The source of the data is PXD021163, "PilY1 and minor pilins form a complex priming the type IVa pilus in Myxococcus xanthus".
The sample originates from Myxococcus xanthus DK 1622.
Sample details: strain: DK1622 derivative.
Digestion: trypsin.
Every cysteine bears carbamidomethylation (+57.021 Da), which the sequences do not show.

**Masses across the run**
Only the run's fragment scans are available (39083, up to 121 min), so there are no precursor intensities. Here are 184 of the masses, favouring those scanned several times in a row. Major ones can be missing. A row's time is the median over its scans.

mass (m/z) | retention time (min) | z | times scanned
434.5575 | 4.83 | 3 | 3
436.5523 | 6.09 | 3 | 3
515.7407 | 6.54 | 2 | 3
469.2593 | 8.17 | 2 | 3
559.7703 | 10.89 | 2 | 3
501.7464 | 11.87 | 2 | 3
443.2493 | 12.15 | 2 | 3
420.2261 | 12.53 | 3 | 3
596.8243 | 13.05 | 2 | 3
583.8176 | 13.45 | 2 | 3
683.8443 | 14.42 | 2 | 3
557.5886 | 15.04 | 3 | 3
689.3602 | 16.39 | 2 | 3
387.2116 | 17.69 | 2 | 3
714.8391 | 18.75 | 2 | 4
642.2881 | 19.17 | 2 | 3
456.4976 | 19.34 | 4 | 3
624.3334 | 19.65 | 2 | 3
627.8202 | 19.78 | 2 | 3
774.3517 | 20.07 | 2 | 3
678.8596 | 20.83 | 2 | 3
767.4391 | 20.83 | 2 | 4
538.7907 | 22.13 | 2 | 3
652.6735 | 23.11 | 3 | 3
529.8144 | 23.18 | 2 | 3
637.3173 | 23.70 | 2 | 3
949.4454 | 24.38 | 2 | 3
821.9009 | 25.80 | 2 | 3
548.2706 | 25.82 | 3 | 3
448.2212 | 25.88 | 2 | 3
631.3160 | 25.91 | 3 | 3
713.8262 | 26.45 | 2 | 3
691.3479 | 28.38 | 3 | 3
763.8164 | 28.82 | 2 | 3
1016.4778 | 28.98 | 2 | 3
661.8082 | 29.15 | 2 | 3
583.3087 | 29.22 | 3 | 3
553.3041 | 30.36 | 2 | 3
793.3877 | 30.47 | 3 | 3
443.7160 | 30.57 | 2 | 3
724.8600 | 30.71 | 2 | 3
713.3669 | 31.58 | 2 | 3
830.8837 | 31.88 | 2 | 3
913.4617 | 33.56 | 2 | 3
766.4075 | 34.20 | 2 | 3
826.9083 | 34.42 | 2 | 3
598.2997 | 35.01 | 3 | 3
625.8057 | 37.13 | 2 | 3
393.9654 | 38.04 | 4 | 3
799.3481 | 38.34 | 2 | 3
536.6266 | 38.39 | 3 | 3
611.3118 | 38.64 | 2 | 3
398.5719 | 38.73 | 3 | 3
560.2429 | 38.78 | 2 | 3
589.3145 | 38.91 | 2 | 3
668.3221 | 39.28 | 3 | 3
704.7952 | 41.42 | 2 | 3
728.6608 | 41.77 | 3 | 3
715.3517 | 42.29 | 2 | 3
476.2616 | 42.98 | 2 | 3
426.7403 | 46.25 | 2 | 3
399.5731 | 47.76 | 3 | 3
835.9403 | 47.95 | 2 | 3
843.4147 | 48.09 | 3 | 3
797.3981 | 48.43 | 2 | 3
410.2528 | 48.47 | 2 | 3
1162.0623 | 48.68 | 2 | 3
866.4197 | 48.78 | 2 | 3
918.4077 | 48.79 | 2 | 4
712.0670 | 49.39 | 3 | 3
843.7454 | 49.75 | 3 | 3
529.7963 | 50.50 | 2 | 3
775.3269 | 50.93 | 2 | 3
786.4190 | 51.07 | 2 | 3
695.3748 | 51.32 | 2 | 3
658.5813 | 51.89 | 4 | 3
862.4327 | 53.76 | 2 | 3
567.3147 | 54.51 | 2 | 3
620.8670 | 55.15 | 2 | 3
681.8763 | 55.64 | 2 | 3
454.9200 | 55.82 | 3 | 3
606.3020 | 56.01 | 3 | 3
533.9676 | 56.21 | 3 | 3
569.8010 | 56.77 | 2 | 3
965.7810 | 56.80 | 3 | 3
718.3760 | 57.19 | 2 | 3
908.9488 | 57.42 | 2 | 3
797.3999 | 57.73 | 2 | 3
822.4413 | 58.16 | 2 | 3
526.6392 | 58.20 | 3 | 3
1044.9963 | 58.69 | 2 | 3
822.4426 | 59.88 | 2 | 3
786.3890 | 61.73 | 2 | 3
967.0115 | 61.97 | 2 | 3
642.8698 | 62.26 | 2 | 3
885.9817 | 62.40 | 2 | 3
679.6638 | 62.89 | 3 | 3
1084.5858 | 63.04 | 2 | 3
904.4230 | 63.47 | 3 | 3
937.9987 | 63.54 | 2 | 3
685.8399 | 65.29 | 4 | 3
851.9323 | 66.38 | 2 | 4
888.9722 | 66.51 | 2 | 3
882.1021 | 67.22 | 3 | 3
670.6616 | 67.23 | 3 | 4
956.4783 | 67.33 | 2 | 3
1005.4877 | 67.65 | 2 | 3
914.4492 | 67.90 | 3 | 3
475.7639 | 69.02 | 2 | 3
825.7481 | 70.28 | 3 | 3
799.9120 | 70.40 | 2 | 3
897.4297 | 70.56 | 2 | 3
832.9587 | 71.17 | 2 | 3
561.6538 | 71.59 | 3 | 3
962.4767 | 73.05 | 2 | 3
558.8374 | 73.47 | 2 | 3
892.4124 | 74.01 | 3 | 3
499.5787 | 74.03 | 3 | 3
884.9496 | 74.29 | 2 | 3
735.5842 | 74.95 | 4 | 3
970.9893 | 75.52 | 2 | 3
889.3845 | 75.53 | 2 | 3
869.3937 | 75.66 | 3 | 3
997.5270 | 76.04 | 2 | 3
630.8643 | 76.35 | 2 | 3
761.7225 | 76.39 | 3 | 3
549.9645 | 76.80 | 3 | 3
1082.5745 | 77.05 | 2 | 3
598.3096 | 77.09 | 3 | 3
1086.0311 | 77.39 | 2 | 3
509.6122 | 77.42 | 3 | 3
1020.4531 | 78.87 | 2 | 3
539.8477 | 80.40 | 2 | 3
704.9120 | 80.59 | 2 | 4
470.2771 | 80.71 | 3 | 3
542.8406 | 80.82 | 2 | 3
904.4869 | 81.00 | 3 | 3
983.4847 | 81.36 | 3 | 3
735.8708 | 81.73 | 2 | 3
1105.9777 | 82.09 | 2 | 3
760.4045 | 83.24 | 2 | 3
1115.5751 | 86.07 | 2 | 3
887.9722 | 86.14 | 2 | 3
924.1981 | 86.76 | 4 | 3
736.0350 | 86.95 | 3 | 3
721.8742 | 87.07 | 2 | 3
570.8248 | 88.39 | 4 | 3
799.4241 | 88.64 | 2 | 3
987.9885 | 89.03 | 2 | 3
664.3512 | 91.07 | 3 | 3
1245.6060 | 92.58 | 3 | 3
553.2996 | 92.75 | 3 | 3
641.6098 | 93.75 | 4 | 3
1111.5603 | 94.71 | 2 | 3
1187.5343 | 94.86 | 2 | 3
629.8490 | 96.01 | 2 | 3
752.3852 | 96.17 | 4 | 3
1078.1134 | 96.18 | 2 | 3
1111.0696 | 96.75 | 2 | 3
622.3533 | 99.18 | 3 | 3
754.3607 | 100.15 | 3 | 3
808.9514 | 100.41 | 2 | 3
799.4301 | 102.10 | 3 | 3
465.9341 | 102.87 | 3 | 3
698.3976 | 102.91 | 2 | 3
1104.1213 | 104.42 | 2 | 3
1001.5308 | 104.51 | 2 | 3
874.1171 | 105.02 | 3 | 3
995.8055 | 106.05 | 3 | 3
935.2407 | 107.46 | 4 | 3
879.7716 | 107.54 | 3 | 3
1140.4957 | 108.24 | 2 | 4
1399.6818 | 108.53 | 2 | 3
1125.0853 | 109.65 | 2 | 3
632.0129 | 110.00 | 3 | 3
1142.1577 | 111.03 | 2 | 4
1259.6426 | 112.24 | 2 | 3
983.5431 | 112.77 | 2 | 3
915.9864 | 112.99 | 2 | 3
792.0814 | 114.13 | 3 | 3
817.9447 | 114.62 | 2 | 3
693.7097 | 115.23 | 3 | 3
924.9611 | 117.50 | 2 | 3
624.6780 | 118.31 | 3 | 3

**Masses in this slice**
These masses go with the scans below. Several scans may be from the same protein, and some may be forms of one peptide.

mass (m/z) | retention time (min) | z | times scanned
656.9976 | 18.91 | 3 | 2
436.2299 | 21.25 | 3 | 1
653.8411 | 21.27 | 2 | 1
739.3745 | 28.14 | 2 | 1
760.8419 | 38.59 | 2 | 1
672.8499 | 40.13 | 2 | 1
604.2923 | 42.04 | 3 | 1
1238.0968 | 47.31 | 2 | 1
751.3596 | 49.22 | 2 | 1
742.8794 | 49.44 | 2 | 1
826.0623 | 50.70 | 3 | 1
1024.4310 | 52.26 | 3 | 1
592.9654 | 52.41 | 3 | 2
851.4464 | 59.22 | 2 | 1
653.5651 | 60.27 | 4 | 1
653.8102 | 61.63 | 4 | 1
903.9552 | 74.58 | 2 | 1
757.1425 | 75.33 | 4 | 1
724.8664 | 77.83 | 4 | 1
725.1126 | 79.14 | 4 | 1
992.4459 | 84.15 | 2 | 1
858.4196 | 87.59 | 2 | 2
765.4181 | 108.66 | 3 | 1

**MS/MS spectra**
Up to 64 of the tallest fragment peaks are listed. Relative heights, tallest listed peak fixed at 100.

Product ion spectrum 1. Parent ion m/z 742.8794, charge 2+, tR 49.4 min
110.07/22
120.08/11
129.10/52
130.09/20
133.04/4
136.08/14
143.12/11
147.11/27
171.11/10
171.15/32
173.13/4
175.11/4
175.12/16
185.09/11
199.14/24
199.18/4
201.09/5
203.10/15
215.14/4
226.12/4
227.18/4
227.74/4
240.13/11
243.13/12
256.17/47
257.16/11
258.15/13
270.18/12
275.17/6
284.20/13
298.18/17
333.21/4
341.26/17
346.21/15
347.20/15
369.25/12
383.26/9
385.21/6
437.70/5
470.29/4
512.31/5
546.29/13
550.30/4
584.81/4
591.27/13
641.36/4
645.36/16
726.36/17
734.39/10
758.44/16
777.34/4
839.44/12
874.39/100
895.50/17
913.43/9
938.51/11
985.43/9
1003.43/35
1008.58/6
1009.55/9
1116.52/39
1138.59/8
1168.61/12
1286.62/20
Peak assignments: 175.12 = y1 +R, 347.20 = y3 +TA, 591.27 = y5 +ED, 777.34 = y7 +AD, 874.39 = y8 +P, 437.70 = y8++, 1003.43 = y9 +E, 1116.52 = y10 +L, 1286.62 = y12 +GL, 199.14 = b2 +VV, 256.17 = b3 +G, 369.25 = b4 +L, 985.43 = y9-H2O, 171.15 = a2, 341.26 = a4, 143.12 = int(GL-CO), 171.11 = int(GL), 199.18 = int(LL-CO), 215.14 = int(LE-CO), 227.18 = int(LL), 243.13 = int(LE), 270.18 = int(VGL), 284.20 = int(GLL), 383.26 = int(VGLL)
Top candidate: VVGLLEPADEDTAR, probability 90%
Source protein: ABC transporter, permease protein (MXAN_6766, Q1CXI9)
Further peaks fit a co-eluting peptide: TTLCLHIVAEAQK [z=2] - 147.11 = y1, 203.10 = b2, 275.17 = y2, 346.21 = y3, 546.29 = y5, 645.36 = y6, 726.36 = b6, 758.44 = y7, 839.44 = b7, 895.50 = y8, 938.51 = b8, 1008.58 = y9, 1009.55 = b9, 1138.59 = b10, 1168.61 = y10

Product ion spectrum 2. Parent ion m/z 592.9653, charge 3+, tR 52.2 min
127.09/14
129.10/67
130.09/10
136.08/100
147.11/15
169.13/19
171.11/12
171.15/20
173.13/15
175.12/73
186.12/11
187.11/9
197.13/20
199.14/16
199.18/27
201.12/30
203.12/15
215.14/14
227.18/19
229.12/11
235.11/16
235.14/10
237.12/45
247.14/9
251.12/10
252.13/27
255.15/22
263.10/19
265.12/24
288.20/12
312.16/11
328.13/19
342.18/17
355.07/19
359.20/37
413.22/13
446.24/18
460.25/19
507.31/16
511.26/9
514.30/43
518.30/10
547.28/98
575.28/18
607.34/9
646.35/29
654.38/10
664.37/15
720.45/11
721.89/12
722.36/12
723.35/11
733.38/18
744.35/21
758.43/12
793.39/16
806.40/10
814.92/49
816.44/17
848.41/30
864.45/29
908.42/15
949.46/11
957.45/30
Peak assignments: 175.12 = y1 +R, 359.20 = y3 +PS, 460.25 = y4 +T, 547.28 = y5 +S, 646.35 = y6 +V, 733.38 = y7 +S, 848.41 = y8 +D, 949.46 = y9 +T, 518.30 = b4, 342.18 = y3-NH3, 806.40 = y14-H2O++, 136.08 = immonium Y
Top candidate: FKELFYTDSVSTPSR, probability 98%
Source protein: prolyl oligopeptidase (pep, Q1DAS8)

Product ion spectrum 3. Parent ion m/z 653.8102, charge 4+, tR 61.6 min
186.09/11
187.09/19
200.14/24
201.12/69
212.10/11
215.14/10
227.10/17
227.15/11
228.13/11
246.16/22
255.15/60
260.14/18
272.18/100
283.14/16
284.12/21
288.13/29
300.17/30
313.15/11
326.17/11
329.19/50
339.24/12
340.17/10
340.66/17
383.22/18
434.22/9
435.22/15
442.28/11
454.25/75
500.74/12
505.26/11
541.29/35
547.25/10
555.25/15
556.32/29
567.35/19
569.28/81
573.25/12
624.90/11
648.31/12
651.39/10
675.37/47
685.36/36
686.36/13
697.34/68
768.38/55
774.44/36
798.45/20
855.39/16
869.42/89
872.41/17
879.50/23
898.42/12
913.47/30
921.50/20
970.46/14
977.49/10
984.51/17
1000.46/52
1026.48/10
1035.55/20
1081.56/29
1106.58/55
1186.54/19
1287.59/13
Peak assignments: 246.16 = y2 +AR, 383.22 = y3 +H, 454.25 = y4 +A, 569.28 = y5 +N[Deamidated], 697.34 = y6 +Q, 768.38 = y7 +A, 869.42 = y8 +T, 435.22 = y8++, 1000.46 = y9 +M, 500.74 = y9++, 1186.54 = y10 +W, 1287.59 = y11 +T, 300.17 = b2 +WL, 872.41 = b7, 340.66 = y6-NH3++, 1026.48 = y18-NH3++, 855.39 = b7-NH3, 272.18 = a2, 227.10 = int(PE), 228.13 = int(VQ), 260.14 = int(TW-CO), 288.13 = int(TW), 326.17 = int(PEV)
Top candidate: WLEDEKAPEVQTWMTAQN[Deamidated]AHAR, probability 99%
Source protein: prolyl oligopeptidase (pep, Q1DAS8)

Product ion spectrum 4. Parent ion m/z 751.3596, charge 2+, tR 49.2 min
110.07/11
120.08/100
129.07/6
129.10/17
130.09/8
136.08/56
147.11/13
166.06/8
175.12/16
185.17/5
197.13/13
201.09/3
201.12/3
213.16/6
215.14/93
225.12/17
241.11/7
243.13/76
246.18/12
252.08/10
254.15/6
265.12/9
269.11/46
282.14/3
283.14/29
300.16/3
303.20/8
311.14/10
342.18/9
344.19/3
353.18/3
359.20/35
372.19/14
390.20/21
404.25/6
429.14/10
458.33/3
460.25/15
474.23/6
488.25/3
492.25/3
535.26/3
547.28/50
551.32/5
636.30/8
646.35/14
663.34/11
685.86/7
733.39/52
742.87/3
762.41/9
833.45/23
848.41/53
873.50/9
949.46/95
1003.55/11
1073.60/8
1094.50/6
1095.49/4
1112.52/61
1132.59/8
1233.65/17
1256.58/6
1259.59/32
Against scan 2, the neutral mass is about 275.17 Da lighter. Shared peaks include that scan's y1, y3, y4, y5, y6, y7, y8 and y9. Moved by the same mass: scan 2's b4 to 243.13 (b2 here).
Peak assignments: 175.12 = y1 +R, 359.20 = y3 +PS, 460.25 = y4 +T, 547.28 = y5 +S, 646.35 = y6 +V, 733.39 = y7 +S, 848.41 = y8 +D, 949.46 = y9 +T, 1112.52 = y10 +Y, 1259.59 = y11 +F, 243.13 = b2 +EL, 390.20 = b3 +F, 342.18 = y3-NH3, 1094.50 = y10-H2O, 1095.49 = y10-NH3, 225.12 = b2-H2O, 372.19 = b3-H2O, 535.26 = b4-H2O, 636.30 = b5-H2O, 215.14 = a2, 265.12 = int(YT), 283.14 = int(FY-CO), 311.14 = int(FY), 120.08 = immonium F, 136.08 = immonium Y
Top candidate: ELFYTDSVSTPSR, probability 99%
Source protein: prolyl oligopeptidase (pep, Q1DAS8)
Further peaks fit a co-eluting peptide: ELGAEGIAVSATSAAR [z=2] - 300.16 = b3, 663.34 = y7, 762.41 = y8, 833.45 = y9, 1003.55 = y11

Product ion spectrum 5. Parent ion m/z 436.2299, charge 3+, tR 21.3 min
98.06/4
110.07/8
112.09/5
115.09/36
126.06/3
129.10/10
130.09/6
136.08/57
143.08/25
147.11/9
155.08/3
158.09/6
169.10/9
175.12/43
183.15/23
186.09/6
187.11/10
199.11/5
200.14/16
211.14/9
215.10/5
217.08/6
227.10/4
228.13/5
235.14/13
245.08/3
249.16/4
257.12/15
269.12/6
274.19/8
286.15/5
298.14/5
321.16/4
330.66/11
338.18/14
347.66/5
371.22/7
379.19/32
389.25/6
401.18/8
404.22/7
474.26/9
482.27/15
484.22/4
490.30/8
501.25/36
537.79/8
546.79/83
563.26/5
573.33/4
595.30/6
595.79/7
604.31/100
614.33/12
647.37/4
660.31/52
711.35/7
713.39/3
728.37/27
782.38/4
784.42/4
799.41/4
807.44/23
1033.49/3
Peak assignments: 175.12 = y1 +R, 389.25 = y3 +TI, 490.30 = y4 +T, 807.44 = y7 +PGY, 404.22 = y7++, 482.27 = y8++ +R, 546.79 = y9++ +E, 604.31 = y10++ +D, 215.10 = b2 +VD, 158.09 = y1-NH3, 537.79 = y9-H2O++, 595.30 = y10-H2O++, 595.79 = y10-NH3++, 187.11 = a2, 155.08 = int(PG), 217.08 = int(DE-CO), 245.08 = int(DE), 286.15 = int(ER), 401.18 = int(DER), 112.09 = immonium R-NH3, 136.08 = immonium Y
Top candidate: VDERPGYTTIR, probability 99%
Source protein: prolyl oligopeptidase (pep, Q1DAS8)
Further peaks fit a co-eluting peptide: AANIYYR [z=2] - 143.08 = b2, 257.12 = b3, 338.18 = y2, 501.25 = y3, 614.33 = y4, 728.37 = y5, 799.41 = y6

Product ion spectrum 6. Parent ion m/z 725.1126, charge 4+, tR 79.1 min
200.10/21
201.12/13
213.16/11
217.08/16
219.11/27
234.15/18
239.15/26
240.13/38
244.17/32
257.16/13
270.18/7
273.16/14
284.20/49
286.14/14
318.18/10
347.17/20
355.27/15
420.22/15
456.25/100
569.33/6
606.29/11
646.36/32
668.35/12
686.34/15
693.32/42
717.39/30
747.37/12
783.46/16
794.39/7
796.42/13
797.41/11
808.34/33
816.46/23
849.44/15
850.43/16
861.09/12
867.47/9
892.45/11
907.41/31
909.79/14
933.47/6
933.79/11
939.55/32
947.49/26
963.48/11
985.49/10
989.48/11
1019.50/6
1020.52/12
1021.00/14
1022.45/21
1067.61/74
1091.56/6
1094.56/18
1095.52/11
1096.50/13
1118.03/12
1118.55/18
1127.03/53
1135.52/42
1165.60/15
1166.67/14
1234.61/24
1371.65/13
Peak assignments: 234.15 = y2 +SK, 420.22 = y3 +W, 606.29 = y5 +GE, 693.32 = y6 +S, 808.34 = y7 +D, 907.41 = y8 +V, 1022.45 = y9 +D, 1135.52 = y10 +I, 1234.61 = y11 +V, 1371.65 = y12 +H, 686.34 = y12++, 892.45 = y16++, 985.49 = y18++ +AD, 1021.00 = y19++ +A, 1127.03 = y21++ +PN[Deamidated], 794.39 = y22+++ +K, 909.79 = y25+++ +FAQ, 933.47 = y26+++ +A, 318.18 = b3 +VAF, 1118.03 = y21-H2O++, 1094.56 = b21-NH3++, 284.20 = int(AVL), 347.17 = int(FAQ)
Top candidate: VAFAQKPN[Deamidated]AADEAVLHVIDVDSGEWSK, probability 65%
Source protein: prolyl oligopeptidase (pep, Q1DAS8), if the peptide is right

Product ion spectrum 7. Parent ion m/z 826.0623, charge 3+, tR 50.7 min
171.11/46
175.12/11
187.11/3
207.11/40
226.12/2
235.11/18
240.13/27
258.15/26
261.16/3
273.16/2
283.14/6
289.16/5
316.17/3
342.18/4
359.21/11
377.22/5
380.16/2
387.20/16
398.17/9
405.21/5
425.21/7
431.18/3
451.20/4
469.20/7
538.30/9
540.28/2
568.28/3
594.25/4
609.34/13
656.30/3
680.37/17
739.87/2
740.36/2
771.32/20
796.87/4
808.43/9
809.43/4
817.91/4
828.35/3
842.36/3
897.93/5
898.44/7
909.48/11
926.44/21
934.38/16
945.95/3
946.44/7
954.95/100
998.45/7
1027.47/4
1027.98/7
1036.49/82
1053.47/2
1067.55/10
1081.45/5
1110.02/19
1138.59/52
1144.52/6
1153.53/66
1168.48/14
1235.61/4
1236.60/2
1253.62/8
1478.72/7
Peak assignments: 175.12 = y1 +R, 425.21 = y3 +SY, 538.30 = y4 +L, 609.34 = y5 +A, 680.37 = y6 +A, 808.43 = y7 +Q, 909.48 = y8 +T, 1067.55 = y10 +GT, 1138.59 = y11 +A, 1253.62 = y12 +N[Deamidated], 1478.72 = y14 +PQ, 739.87 = y14++, 817.91 = y15++ +R, 897.93 = y16++ +C, 926.44 = y17++ +G, 954.95 = y18++ +G, 1036.49 = y19++ +Y, 1110.02 = y20++ +F, 1153.53 = y21++ +S, 171.11 = b2 +AV, 258.15 = b3 +S, 405.21 = b4 +F, 568.28 = b5 +Y, 842.36 = b8 +GGC, 998.45 = b9 +R, 1235.61 = y12-H2O, 1236.60 = y12-NH3, 945.95 = y18-H2O++, 946.44 = y18-NH3++, 1027.47 = y19-H2O++, 240.13 = b3-H2O, 387.20 = b4-H2O, 377.22 = a4, 540.28 = a5, 187.11 = int(VS), 207.11 = int(SF-CO), 226.12 = int(PQ), 235.11 = int(SF), 380.16 = int(SFY-H2O), 398.17 = int(SFY), 431.18 = int(GGCR), 469.20 = int(PQN[Deamidated]AG), 898.44 = y16++ iso1, 1027.98 = y19-H2O++ iso1
Top candidate: AVSFYGGCRPQN[Deamidated]AGTTQAALSYR, probability 99%
Source protein: Lipoprotein (MXAN_0962, Q1DDQ0)

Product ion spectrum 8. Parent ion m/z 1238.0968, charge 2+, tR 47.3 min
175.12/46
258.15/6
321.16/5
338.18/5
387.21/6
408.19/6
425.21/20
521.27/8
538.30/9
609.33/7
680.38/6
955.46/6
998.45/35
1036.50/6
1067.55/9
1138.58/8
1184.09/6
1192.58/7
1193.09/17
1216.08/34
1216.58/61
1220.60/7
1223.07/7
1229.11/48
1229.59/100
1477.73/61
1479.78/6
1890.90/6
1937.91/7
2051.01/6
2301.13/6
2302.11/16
Compared with scan 7, the neutral mass is about 0.99 Da lighter. Shared peaks include that scan's b9, y1, y3, y4, y5, y6, y10 and y11. Moved by the same mass: that scan's y14 to 1477.73.
Peak assignments: 175.12 = y1 +R, 338.18 = y2 +Y, 425.21 = y3 +S, 538.30 = y4 +L, 609.33 = y5 +A, 680.38 = y6 +A, 1067.55 = y10, 1138.58 = y11 +A, 1477.73 = y14 +PQN, 258.15 = b3 +AVS, 998.45 = b9, 1937.91 = b19, 321.16 = y2-NH3, 408.19 = y3-NH3, 521.27 = y4-NH3, 1890.90 = y18-NH3, 387.21 = b4-H2O, 1229.11 = precursor-H2O++, 1229.59 = precursor-NH3++
Top candidate: AVSFYGGCRPQNAGTTQAALSYR, probability 90%
Source protein: Lipoprotein (MXAN_0962, Q1DDQ0)

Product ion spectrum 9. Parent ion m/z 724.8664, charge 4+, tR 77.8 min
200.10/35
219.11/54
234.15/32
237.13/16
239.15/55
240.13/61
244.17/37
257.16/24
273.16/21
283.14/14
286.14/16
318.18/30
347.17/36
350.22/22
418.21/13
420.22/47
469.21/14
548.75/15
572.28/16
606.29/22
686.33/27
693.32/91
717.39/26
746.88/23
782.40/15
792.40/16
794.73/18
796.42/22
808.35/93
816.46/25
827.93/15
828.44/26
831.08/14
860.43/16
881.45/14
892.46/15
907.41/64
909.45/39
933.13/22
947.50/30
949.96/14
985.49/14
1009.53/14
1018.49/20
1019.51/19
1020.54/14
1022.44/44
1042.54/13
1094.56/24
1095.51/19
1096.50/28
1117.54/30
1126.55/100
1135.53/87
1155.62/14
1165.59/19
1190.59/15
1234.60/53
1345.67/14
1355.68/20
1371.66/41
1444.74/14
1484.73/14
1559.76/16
Peak assignments: 234.15 = y2 +SK, 420.22 = y3 +W, 606.29 = y5 +GE, 693.32 = y6 +S, 808.35 = y7 +D, 907.41 = y8 +V, 1022.44 = y9 +D, 1135.53 = y10 +I, 1234.60 = y11 +V, 1371.66 = y12 +H, 686.33 = y12++, 1484.73 = y13 +L, 792.40 = y14++ +V, 827.93 = y15++ +A, 892.46 = y16++ +E, 949.96 = y17++ +D, 985.49 = y18++ +A, 1126.55 = y21++ +PNA, 1190.59 = y22++ +K, 860.43 = y24+++ +AQ, 909.45 = y25+++ +F, 933.13 = y26+++ +A, 318.18 = b3 +VAF, 1117.54 = y21-H2O++, 1165.59 = b23-H2O++, 200.10 = int(AQ), 219.11 = int(AF), 237.13 = int(HV), 257.16 = int(QK), 283.14 = int(PNA), 347.17 = int(FAQ), 350.22 = int(VLH), 418.21 = int(AFAQ), 469.21 = int(PNAAD)
Top candidate: VAFAQKPNAADEAVLHVIDVDSGEWSK, probability 99%
Source protein: prolyl oligopeptidase (pep, Q1DAS8)

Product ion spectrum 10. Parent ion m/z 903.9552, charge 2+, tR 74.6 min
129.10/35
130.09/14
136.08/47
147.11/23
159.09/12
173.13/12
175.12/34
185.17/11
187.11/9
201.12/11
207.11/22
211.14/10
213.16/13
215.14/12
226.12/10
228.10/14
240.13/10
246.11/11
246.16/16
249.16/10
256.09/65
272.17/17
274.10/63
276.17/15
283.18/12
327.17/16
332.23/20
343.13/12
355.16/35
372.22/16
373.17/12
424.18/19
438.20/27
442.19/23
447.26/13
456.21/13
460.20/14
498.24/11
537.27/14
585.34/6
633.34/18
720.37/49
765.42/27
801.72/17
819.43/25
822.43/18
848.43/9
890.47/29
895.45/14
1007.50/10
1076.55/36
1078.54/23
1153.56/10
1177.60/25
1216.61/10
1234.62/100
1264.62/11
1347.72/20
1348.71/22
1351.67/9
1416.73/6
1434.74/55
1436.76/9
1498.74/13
Peak assignments: 147.11 = y1 +K, 332.23 = y3 +GK, 447.26 = y4 +D, 633.34 = y5 +W, 720.37 = y6 +S, 819.43 = y7 +V, 890.47 = y8 +A, 1076.55 = y9 +W, 1177.60 = y10 +T, 1234.62 = y11 +G, 1347.72 = y12 +L, 1434.74 = y13 +S, 274.10 = b3 +DGT, 373.17 = b4 +V, 460.20 = b5 +S, 129.10 = y1-H2O, 130.09 = y1-NH3, 1216.61 = y11-H2O, 1416.73 = y13-H2O, 256.09 = b3-H2O, 355.16 = b4-H2O, 442.19 = b5-H2O, 246.11 = a3, 895.45 = precursor-NH3++, 173.13 = int(TV-CO), 187.11 = int(VS), 201.12 = int(TV), 159.09 = immonium W, 1348.71 = y12 iso1
Top candidate: DGTVSLGTWAVSWDGKK, probability 99%
Source protein: prolyl oligopeptidase (pep, Q1DAS8)

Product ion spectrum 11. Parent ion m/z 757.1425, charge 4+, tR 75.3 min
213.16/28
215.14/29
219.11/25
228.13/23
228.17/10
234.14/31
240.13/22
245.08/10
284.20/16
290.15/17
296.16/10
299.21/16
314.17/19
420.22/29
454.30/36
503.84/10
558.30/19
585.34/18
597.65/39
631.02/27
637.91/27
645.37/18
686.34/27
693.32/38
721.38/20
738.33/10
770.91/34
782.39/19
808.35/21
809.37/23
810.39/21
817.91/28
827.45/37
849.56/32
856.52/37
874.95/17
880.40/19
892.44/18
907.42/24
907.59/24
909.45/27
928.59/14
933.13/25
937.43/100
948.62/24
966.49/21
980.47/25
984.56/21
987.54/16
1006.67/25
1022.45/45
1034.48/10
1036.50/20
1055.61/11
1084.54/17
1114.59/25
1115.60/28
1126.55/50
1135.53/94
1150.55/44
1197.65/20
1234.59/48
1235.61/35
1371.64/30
Peak assignments: 234.14 = y2 +SK, 420.22 = y3 +W, 693.32 = y6 +SGE, 808.35 = y7 +D, 907.42 = y8 +V, 1022.45 = y9 +D, 1135.53 = y10 +I, 1234.59 = y11 +V, 1371.64 = y12 +H, 686.34 = y12++, 892.44 = y16++, 1126.55 = y21++, 909.45 = y25+++, 933.13 = y26+++ +A, 228.17 = b2 +KV, 299.21 = b3 +A, 645.37 = b6 +FAQ, 984.56 = b9 +KPN, 1055.61 = b10 +A, 721.38 = b14++, 770.91 = b15++ +V, 827.45 = b16++ +L, 597.65 = b17+++ +H, 213.16 = int(VL), 219.11 = int(AF), 245.08 = int(DE), 284.20 = int(AVL), 290.15 = int(AFA)
Top candidate: KVAFAQKPNAADEAVLHVIDVDSGEWSK at M+1, probability 99%
Source protein: prolyl oligopeptidase (pep, Q1DAS8)

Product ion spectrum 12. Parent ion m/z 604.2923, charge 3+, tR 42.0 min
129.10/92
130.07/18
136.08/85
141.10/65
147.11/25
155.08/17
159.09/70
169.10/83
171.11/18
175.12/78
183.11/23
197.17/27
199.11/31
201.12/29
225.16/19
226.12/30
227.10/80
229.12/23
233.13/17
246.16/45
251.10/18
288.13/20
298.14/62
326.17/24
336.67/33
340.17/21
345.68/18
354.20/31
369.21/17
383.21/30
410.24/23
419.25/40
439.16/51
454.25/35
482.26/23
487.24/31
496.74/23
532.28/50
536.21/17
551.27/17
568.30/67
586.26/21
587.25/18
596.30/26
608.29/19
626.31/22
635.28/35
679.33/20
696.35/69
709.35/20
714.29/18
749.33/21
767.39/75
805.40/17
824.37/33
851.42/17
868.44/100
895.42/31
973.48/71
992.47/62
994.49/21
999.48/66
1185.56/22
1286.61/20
Against scan 3, this peptide measures about 801.36 Da lighter. The peaks in common include that scan's y2, y3 and y4.
Peak assignments: 175.12 = y1 +R, 246.16 = y2 +A, 383.21 = y3 +H, 454.25 = y4 +A, 568.30 = y5 +N, 696.35 = y6 +Q, 767.39 = y7 +A, 868.44 = y8 +T, 999.48 = y9 +M, 1185.56 = y10 +W, 1286.61 = y11 +T, 169.10 = b2 +AP, 298.14 = b3 +E, 626.31 = b6 +VQT, 551.27 = y5-NH3, 679.33 = y6-NH3, 340.17 = y6-NH3++, 851.42 = y8-NH3, 141.10 = a2, 199.11 = int(PE-CO), 201.12 = int(EV-CO), 227.10 = int(PE), 229.12 = int(EV), 288.13 = int(TW), 326.17 = int(PEV), 159.09 = immonium W
Top candidate: APEVQTWMTAQNAHAR, probability 99%
Source protein: prolyl oligopeptidase (pep, Q1DAS8)

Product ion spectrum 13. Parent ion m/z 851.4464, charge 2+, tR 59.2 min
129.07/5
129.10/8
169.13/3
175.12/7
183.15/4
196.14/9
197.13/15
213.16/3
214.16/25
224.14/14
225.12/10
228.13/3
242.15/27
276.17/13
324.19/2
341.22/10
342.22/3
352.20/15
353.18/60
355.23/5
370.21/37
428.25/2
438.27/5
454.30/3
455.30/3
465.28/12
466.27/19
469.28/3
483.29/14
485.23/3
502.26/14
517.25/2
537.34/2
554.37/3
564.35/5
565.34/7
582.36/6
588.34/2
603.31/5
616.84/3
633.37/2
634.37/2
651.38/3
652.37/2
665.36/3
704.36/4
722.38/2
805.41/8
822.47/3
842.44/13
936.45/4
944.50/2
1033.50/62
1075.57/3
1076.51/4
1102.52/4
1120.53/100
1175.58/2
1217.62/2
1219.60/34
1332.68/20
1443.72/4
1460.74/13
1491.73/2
Peak assignments: 175.12 = y1 +R, 276.17 = y2 +T, 502.26 = y4 +PE, 603.31 = y5 +T, 704.36 = y6 +T, 805.41 = y7 +T, 936.45 = y8 +M, 1033.50 = y9 +P, 517.25 = y9++, 1120.53 = y10 +S, 1219.60 = y11 +V, 1332.68 = y12 +L, 1460.74 = y13 +Q, 242.15 = b2 +QL, 370.21 = b3 +Q, 483.29 = b4 +L, 582.36 = b5 +V, 485.23 = y4-NH3, 1102.52 = y10-H2O, 1443.72 = y13-NH3, 224.14 = b2-H2O, 225.12 = b2-NH3, 352.20 = b3-H2O, 353.18 = b3-NH3, 465.28 = b4-H2O, 466.27 = b4-NH3, 564.35 = b5-H2O, 565.34 = b5-NH3, 651.38 = b6-H2O, 652.37 = b6-NH3, 214.16 = a2, 342.22 = a3, 455.30 = a4, 554.37 = a5, 842.44 = precursor-H2O++, 213.16 = int(LV), 341.22 = int(QLV), 355.23 = int(LQL), 428.25 = int(QLVS), 454.30 = int(LQLV)
Top candidate: QLQLVSPMTTTPETR, probability 99%
Source protein: Acetyltransferase, GNAT family (MXAN_4566, Q1D3N9)

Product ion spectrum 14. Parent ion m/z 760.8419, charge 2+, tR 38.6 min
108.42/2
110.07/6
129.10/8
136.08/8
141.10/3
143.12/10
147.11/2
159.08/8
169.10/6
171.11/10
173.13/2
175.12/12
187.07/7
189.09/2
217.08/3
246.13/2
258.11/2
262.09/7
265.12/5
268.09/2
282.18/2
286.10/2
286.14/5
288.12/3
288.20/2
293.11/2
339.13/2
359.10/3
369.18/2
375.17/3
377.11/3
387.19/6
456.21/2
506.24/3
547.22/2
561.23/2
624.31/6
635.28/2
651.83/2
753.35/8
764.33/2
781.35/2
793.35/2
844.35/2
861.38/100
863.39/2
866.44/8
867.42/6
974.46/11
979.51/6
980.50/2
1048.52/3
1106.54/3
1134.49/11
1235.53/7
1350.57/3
Peak assignments: 175.12 = y1 +R, 506.24 = y4 +EAM, 635.28 = y5 +E, 764.33 = y6 +E, 861.38 = y7 +P, 974.46 = y8 +I, 1134.49 = y9 +C, 1235.53 = y10 +T, 1350.57 = y11 +D, 171.11 = b2 +VA, 286.14 = b3 +D, 387.19 = b4 +T, 547.22 = b5 +C, 844.35 = y7-NH3, 369.18 = b4-H2O, 143.12 = a2, 159.08 = int(AD-CO), 187.07 = int(AD), 189.09 = int(DT-CO), 217.08 = int(DT), 262.09 = int(TC), 288.12 = int(ADT), 359.10 = int(DTC-H2O), 375.17 = int(TCI), 377.11 = int(DTC)
Top candidate: VADTCIPEEEAMR, probability 99%
Source protein: Deoxyhypusine synthase family protein (MXAN_2140, Q1DAG0)

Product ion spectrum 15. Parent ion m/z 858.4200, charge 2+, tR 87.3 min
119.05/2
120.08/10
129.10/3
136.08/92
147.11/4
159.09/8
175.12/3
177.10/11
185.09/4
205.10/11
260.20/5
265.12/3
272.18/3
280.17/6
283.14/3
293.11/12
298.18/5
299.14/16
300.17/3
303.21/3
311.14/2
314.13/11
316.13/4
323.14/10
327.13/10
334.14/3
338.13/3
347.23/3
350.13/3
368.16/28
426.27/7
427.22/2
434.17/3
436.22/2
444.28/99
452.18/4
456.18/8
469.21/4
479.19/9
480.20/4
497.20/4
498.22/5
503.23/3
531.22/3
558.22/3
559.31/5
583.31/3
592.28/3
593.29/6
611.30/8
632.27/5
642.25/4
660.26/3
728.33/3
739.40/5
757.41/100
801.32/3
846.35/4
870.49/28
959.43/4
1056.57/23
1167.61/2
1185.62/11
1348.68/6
Peak assignments: 147.11 = y1 +K, 260.20 = y2 +I, 347.23 = y3 +S, 444.28 = y4 +P, 559.31 = y5 +D, 757.41 = y7 +PT, 870.49 = y8 +L, 1056.57 = y9 +W, 1185.62 = y10 +E, 1348.68 = y11 +Y, 205.10 = b2 +GF, 368.16 = b3 +Y, 531.22 = b4 +Y, 660.26 = b5 +E, 846.35 = b6 +W, 959.43 = b7 +L, 129.10 = y1-H2O, 426.27 = y4-H2O, 739.40 = y7-H2O, 1167.61 = y10-H2O, 642.25 = b5-H2O, 177.10 = a2, 503.23 = a4, 632.27 = a5, 185.09 = int(PS), 265.12 = int(YE-CO), 272.18 = int(WL-CO), 280.17 = int(PSI-H2O), 283.14 = int(FY-CO), 293.11 = int(YE), 298.18 = int(PSI), 299.14 = int(YY-CO), 300.17 = int(WL), 311.14 = int(FY), 314.13 = int(PTD), 316.13 = int(EW), 327.13 = int(YY), 427.22 = int(LPTD), 456.18 = int(YYE), 479.19 = int(YEW), 498.22 = int(PTDPS), 592.28 = int(YEWL), 611.30 = int(PTDPSI), 120.08 = immonium F, 136.08 = immonium Y, 159.09 = immonium W
Top candidate: GFYYEWLPTDPSIK, probability 99%
Source protein: prolyl oligopeptidase (pep, Q1DAS8)

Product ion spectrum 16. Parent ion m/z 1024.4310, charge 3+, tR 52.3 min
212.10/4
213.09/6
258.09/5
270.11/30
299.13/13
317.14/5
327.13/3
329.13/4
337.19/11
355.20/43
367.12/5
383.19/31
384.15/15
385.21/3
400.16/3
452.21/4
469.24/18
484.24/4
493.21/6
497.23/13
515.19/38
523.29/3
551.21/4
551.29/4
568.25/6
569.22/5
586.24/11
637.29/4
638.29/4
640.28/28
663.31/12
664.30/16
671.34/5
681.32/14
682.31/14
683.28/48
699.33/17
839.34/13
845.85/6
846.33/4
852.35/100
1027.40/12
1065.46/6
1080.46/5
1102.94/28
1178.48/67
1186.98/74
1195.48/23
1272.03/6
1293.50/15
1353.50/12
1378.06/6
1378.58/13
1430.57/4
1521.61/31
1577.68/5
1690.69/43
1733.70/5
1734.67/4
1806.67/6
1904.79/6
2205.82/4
Peak assignments: 493.21 = y4, 640.28 = y5 +F, 852.35 = y7 +PD, 1178.48 = y10 +PND, 1293.50 = y11 +D, 1430.57 = y12 +H, 1690.69 = y14 +PY, 845.85 = y14++, 1102.94 = y19++, 1186.98 = y21++ +PA, 1272.03 = y23++ +GI, 317.14 = b3 +TTN, 586.24 = b6 +PN[Deamidated]G, 699.33 = b7 +I, 299.13 = b3-H2O, 569.22 = b6-NH3, 681.32 = b7-H2O, 682.31 = b7-NH3, 671.34 = a7, 212.10 = int(NP), 213.09 = int(PN[Deamidated]), 258.09 = int(PC), 270.11 = int(PN[Deamidated]G), 327.13 = int(NPN[Deamidated]), 329.13 = int(APC), 383.19 = int(PN[Deamidated]GI), 384.15 = int(NPN[Deamidated]G), 400.16 = int(APCA), 515.19 = int(PCAAD), 551.29 = int(PN[Deamidated]GIPA), 568.25 = int(PAPCAA)
Top candidate: TTNPN[Deamidated]GIPAPCAADPYHDPNDPDFCEGK, probability 85%
Source protein: Lipoprotein (MXAN_0962, Q1DDQ0)

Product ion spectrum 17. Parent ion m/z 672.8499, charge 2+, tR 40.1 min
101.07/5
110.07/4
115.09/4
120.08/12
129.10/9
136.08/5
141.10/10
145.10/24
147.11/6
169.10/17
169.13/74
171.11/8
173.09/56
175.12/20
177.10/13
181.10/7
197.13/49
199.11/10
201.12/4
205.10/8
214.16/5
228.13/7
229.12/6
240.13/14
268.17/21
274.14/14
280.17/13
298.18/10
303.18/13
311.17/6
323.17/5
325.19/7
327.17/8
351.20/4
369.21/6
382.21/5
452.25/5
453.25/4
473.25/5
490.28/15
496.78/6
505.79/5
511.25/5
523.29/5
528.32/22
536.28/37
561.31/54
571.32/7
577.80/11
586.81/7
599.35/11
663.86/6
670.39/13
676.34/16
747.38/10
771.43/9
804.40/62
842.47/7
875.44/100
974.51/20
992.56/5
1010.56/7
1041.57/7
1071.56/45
Peak assignments: 175.12 = y1 +R, 490.28 = y4 +PAF, 561.31 = y5 +A, 676.34 = y6 +D, 747.38 = y7 +A, 804.40 = y8 +G, 875.44 = y9 +A, 974.51 = y10 +V, 1071.56 = y11 +P, 536.28 = y11++, 586.81 = y12++ +T, 173.09 = b2 +TA, 274.14 = b3 +T, 473.25 = y4-NH3, 577.80 = y12-H2O++, 452.25 = b5-H2O, 523.29 = b6-H2O, 145.10 = a2, 141.10 = int(AP-CO), 169.10 = int(AP), 169.13 = int(PV-CO), 171.11 = int(VA), 181.10 = int(TP-H2O), 197.13 = int(PV), 199.11 = int(TP), 228.13 = int(VAG), 240.13 = int(APA), 268.17 = int(PVA), 280.17 = int(TPV-H2O), 298.18 = int(TPV), 325.19 = int(PVAG), 369.21 = int(ATPV), 120.08 = immonium F
Top candidate: TATPVAGADAPAFR, probability 99%
Source protein: Acetyltransferase, GNAT family (MXAN_4566, Q1D3N9)
Further peaks fit a co-eluting peptide: GFSTDEAAASAPAATAAPAAAAK [z=3] - 147.11 = y1, 205.10 = b2, 528.32 = y6, 599.35 = y7, 670.39 = y8, 771.43 = y9, 842.47 = y10, 1010.56 = y12

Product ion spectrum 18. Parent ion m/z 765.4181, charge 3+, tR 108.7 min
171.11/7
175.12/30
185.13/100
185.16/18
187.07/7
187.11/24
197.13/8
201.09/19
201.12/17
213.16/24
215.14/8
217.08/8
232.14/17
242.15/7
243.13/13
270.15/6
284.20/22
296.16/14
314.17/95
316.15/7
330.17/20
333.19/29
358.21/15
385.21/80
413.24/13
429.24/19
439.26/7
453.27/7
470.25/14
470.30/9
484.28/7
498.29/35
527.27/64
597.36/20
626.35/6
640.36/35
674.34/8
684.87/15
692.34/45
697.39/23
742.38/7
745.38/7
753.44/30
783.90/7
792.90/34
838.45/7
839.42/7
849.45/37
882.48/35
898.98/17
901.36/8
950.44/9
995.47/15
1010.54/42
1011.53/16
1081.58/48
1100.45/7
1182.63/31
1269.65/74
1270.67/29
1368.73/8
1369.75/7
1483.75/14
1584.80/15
Peak assignments: 175.12 = y1 +R, 232.14 = y2 +G, 333.19 = y3 +T, 470.25 = y4 +H, 527.27 = y5 +G, 640.36 = y6 +L, 753.44 = y7 +L, 882.48 = y8 +E, 1010.54 = y9 +Q, 1081.58 = y10 +A, 1182.63 = y11 +T, 1269.65 = y12 +S, 1368.73 = y13 +V, 684.87 = y13++, 1483.75 = y14 +D, 742.38 = y14++, 1584.80 = y15 +T, 792.90 = y15++, 849.45 = y16++ +L, 898.98 = y17++ +V, 185.13 = b2 +AL, 314.17 = b3 +E, 385.21 = b4 +A, 498.29 = b5 +L, 597.36 = b6 +V, 783.90 = y15-H2O++, 296.16 = b3-H2O, 171.11 = int(LG), 185.16 = int(LV-CO), 187.11 = int(VS), 197.13 = int(LT-H2O), 201.09 = int(EA), 213.16 = int(LV), 215.14 = int(LT), 217.08 = int(TD), 243.13 = int(LE), 284.20 = int(ALV), 316.15 = int(TDV), 330.17 = int(LTD), 413.24 = int(EALV), 429.24 = int(VLTD), 484.28 = int(QELL)
Top candidate: ALEALVLTDVSTAQELLGHTGR, probability 99%
Source protein: ABC transporter, permease protein (MXAN_6766, Q1CXI9)

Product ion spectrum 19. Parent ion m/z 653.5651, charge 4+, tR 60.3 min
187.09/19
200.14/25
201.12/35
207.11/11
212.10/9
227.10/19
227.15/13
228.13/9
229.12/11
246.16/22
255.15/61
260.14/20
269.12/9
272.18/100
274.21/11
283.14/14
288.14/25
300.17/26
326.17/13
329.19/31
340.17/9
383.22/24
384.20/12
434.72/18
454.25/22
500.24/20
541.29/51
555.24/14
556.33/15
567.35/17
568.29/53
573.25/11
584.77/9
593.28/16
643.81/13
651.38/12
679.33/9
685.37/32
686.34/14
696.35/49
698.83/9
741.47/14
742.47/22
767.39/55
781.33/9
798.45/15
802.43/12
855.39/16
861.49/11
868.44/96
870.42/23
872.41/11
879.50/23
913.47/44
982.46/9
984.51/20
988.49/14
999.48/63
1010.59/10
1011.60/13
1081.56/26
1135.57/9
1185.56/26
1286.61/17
Against scan 3, this peptide measures about 0.98 Da lighter. The peaks in common include scan 3's b2, b7, y2, y3 and y4. Moved by the same mass, divided by the ion's charge: scan 3's y5 to 568.29, y6 to 696.35, y7 to 767.39, y8 to 868.44, y8++ to 434.72.
Peak assignments: 246.16 = y2 +AR, 383.22 = y3 +H, 454.25 = y4 +A, 568.29 = y5 +N, 696.35 = y6 +Q, 767.39 = y7 +A, 384.20 = y7++, 868.44 = y8 +T, 434.72 = y8++, 999.48 = y9 +M, 500.24 = y9++, 1185.56 = y10 +W, 593.28 = y10++, 1286.61 = y11 +T, 643.81 = y11++, 870.42 = y15++, 300.17 = b2 +WL, 872.41 = b7, 679.33 = y6-NH3, 340.17 = y6-NH3++, 982.46 = y9-NH3, 584.77 = y10-NH3++, 698.83 = y12-H2O++, 855.39 = b7-NH3, 272.18 = a2, 201.12 = int(EV-CO), 227.10 = int(PE), 228.13 = int(VQ), 229.12 = int(EV), 260.14 = int(TW-CO), 288.14 = int(TW), 326.17 = int(PEV)
Top candidate: WLEDEKAPEVQTWMTAQNAHAR, probability 99%
Source protein: prolyl oligopeptidase (pep, Q1DAS8)

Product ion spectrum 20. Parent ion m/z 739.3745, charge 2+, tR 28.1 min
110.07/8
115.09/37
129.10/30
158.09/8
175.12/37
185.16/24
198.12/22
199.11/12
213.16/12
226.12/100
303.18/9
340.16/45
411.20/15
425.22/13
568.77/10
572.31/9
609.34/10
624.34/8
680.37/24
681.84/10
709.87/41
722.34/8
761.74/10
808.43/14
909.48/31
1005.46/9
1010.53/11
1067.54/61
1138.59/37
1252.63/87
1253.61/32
Against scan 8, this peptide measures about 997.44 Da lighter. Recurring here: scan 8's y1, y3, y5, y6, y10 and y11.
Peak assignments: 175.12 = y1 +R, 425.22 = y3 +SY, 609.34 = y5 +AL, 680.37 = y6 +A, 808.43 = y7 +Q, 909.48 = y8 +T, 1010.53 = y9 +T, 1067.54 = y10 +G, 1138.59 = y11 +A, 1252.63 = y12 +N, 226.12 = b2 +PQ, 340.16 = b3 +N, 411.20 = b4 +A, 158.09 = y1-NH3, 681.84 = y13-H2O++, 198.12 = a2
Top candidate: PQNAGTTQAALSYR, probability 99%
Source protein: Lipoprotein (MXAN_0962, Q1DDQ0)

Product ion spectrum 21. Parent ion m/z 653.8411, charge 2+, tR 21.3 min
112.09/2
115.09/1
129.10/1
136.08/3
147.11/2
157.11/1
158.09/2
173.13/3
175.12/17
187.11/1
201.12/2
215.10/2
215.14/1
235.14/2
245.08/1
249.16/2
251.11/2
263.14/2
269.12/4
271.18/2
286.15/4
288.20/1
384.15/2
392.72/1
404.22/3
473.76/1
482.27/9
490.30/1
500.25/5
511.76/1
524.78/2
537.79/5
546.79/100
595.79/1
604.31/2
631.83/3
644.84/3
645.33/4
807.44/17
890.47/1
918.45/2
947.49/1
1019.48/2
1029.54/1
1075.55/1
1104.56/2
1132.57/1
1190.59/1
Same neutral mass as scan 5, at another charge and at about the same time. The peaks in common include that scan's b2, y1, y4, y7, y7++, y8++, y9++ and y10++.
Peak assignments: 175.12 = y1 +R, 288.20 = y2 +I, 490.30 = y4 +TT, 807.44 = y7 +PGY, 404.22 = y7++, 482.27 = y8++ +R, 546.79 = y9++ +E, 604.31 = y10++ +D, 215.10 = b2 +VD, 500.25 = b4 +ER, 1019.48 = b9, 1132.57 = b10 +I, 157.11 = y1-H2O, 158.09 = y1-NH3, 271.18 = y2-NH3, 473.76 = y8-NH3++, 1075.55 = y9-NH3, 537.79 = y9-H2O++, 1190.59 = y10-NH3, 595.79 = y10-NH3++, 187.11 = a2, 1104.56 = a10, 644.84 = precursor-H2O++, 645.33 = precursor-NH3++, 215.14 = int(TI), 245.08 = int(DE), 286.15 = int(ER), 112.09 = immonium R-NH3, 136.08 = immonium Y
Top candidate: VDERPGYTTIR, probability 99%
Source protein: prolyl oligopeptidase (pep, Q1DAS8)

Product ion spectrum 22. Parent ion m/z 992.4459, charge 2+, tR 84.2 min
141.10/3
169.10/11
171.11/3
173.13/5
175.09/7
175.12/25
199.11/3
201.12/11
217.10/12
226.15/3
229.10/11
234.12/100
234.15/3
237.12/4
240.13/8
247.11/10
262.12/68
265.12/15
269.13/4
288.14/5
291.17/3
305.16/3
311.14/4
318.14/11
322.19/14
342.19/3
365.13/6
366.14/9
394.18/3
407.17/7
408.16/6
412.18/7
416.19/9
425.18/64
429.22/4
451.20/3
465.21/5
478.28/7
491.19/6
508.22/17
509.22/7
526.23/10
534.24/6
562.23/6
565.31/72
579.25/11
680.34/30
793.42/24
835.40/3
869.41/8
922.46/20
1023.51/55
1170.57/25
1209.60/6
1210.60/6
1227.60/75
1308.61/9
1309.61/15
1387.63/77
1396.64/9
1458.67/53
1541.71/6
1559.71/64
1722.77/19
Peak assignments: 175.12 = y1 +R, 322.19 = y2 +F, 478.28 = y4 +GV, 565.31 = y5 +S, 680.34 = y6 +D, 793.42 = y7 +I, 922.46 = y8 +E, 1023.51 = y9 +T, 1170.57 = y10 +F, 1227.60 = y11 +G, 1387.63 = y12 +C, 1458.67 = y13 +A, 1559.71 = y14 +T, 1722.77 = y15 +Y, 262.12 = b2 +NF, 425.18 = b3 +Y, 526.23 = b4 +T, 305.16 = y2-NH3, 1541.71 = y14-H2O, 407.17 = b3-H2O, 408.16 = b3-NH3, 508.22 = b4-H2O, 579.25 = b5-H2O, 234.12 = a2, 237.12 = int(YT-CO), 247.11 = int(YT-H2O), 265.12 = int(YT), 311.14 = int(FY), 365.13 = int(CGF), 394.18 = int(FYT-H2O), 412.18 = int(FYT)
Top candidate: NFYTACGFTEIDSGVFR, probability 99%
Source protein: Acetyltransferase, GNAT family (MXAN_4566, Q1D3N9)

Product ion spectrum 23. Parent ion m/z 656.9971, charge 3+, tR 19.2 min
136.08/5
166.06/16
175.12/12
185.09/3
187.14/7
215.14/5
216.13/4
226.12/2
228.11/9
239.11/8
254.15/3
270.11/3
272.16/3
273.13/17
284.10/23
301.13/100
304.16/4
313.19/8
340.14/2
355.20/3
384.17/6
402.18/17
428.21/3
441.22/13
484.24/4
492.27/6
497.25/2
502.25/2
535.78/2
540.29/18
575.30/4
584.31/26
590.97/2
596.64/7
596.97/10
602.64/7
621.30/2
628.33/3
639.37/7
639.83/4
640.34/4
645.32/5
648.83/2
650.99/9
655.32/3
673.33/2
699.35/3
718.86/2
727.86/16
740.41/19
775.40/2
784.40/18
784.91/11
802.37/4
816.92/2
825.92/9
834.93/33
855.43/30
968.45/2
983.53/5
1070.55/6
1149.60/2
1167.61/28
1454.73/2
Peak assignments: 175.12 = y1 +R, 304.16 = y2 +E, 441.22 = y3 +H, 540.29 = y4 +V, 740.41 = y6 +TV, 855.43 = y7 +D, 428.21 = y7++, 983.53 = y8 +K, 492.27 = y8++, 1070.55 = y9 +S, 535.78 = y9++, 1167.61 = y10 +P, 584.31 = y10++, 648.83 = y11++ +E, 699.35 = y12++ +T, 1454.73 = y13 +G, 727.86 = y13++, 834.93 = y15++ +TL, 602.64 = y16+++ +H, 301.13 = b2 +YH, 402.18 = b3 +T, 673.33 = b6 +LGT, 802.37 = b7 +E, 1149.60 = y10-H2O, 575.30 = y10-H2O++, 639.83 = y11-H2O++, 718.86 = y13-H2O++, 775.40 = y14-H2O++, 825.92 = y15-H2O++, 384.17 = b3-H2O, 497.25 = b4-H2O, 655.32 = b6-H2O, 968.45 = b9-H2O, 273.13 = a2, 650.99 = precursor-H2O+++, 185.09 = int(PS), 187.14 = int(TL-CO), 215.14 = int(TL), 216.13 = int(SK), 239.11 = int(HT), 254.15 = int(TLG-H2O), 272.16 = int(TLG), 313.19 = int(PSK), 628.33 = int(PSKDTV), 136.08 = immonium Y
Top candidate: YHTLGTEPSKDTVVHER, probability 99%
Source protein: prolyl oligopeptidase (pep, Q1DAS8)

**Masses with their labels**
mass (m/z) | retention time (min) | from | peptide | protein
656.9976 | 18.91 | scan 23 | YHTLGTEPSKDTVVHER | pep
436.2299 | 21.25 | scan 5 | VDERPGYTTIR | pep
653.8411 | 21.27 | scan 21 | VDERPGYTTIR | pep
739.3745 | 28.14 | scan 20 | PQNAGTTQAALSYR | Lipoprotein (Q1DDQ0)
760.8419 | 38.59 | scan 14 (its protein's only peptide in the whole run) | VADTCIPEEEAMR | Deoxyhypusine synthase family protein (Q1DAG0) (rests on one peptide)
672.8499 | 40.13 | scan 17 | TATPVAGADAPAFR | Acetyltransferase, GNAT family (Q1D3N9)
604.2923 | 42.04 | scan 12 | APEVQTWMTAQNAHAR | pep
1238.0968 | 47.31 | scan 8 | AVSFYGGCRPQNAGTTQAALSYR | Lipoprotein (Q1DDQ0)
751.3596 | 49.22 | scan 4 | ELFYTDSVSTPSR | pep
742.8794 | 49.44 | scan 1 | VVGLLEPADEDTAR | ABC transporter, permease protein (Q1CXI9)
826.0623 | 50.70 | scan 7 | AVSFYGGCRPQN[Deamidated]AGTTQAALSYR | Lipoprotein (Q1DDQ0)
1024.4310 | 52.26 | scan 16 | TTNPN[Deamidated]GIPAPCAADPYHDPNDPDFCEGK | Lipoprotein (Q1DDQ0)
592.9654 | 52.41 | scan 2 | FKELFYTDSVSTPSR | pep
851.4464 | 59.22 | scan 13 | QLQLVSPMTTTPETR | Acetyltransferase, GNAT family (Q1D3N9)
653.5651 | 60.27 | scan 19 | WLEDEKAPEVQTWMTAQNAHAR | pep
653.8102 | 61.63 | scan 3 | WLEDEKAPEVQTWMTAQN[Deamidated]AHAR | pep
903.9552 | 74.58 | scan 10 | DGTVSLGTWAVSWDGKK | pep
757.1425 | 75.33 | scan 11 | KVAFAQKPNAADEAVLHVIDVDSGEWSK at M+1 | pep
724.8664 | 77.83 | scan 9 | VAFAQKPNAADEAVLHVIDVDSGEWSK | pep
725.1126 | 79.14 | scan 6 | VAFAQKPN[Deamidated]AADEAVLHVIDVDSGEWSK (uncertain) | pep, if the peptide is right
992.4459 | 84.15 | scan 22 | NFYTACGFTEIDSGVFR | Acetyltransferase, GNAT family (Q1D3N9)
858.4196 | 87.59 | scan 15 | GFYYEWLPTDPSIK | pep
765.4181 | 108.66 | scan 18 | ALEALVLTDVSTAQELLGHTGR | ABC transporter, permease protein (Q1CXI9)

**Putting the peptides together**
- Scans 1 and 18: 2 peptides of ABC transporter, permease protein (MXAN_6766, Q1CXI9). These scans cover residues 171-206 of its 846 residues.
- Scans 2, 3, 4, 5, 9, 10, 11, 12, 15, 19, 21 and 23: 10 peptides of prolyl oligopeptidase (pep, Q1DAS8). These scans cover residues 26-47, 63-77, 118-161 and 181-222 of its 689 residues. Scan 6 may belong here too.
- Scans 7, 8, 16 and 20: 3 peptides of Lipoprotein (MXAN_0962, Q1DDQ0). These scans cover residues 947-969 and 975-1002 of its 1130 residues.
- Scans 13, 17 and 22: 3 peptides of Acetyltransferase, GNAT family (MXAN_4566, Q1D3N9). These scans cover residues 8-21 and 126-157 of its 165 residues.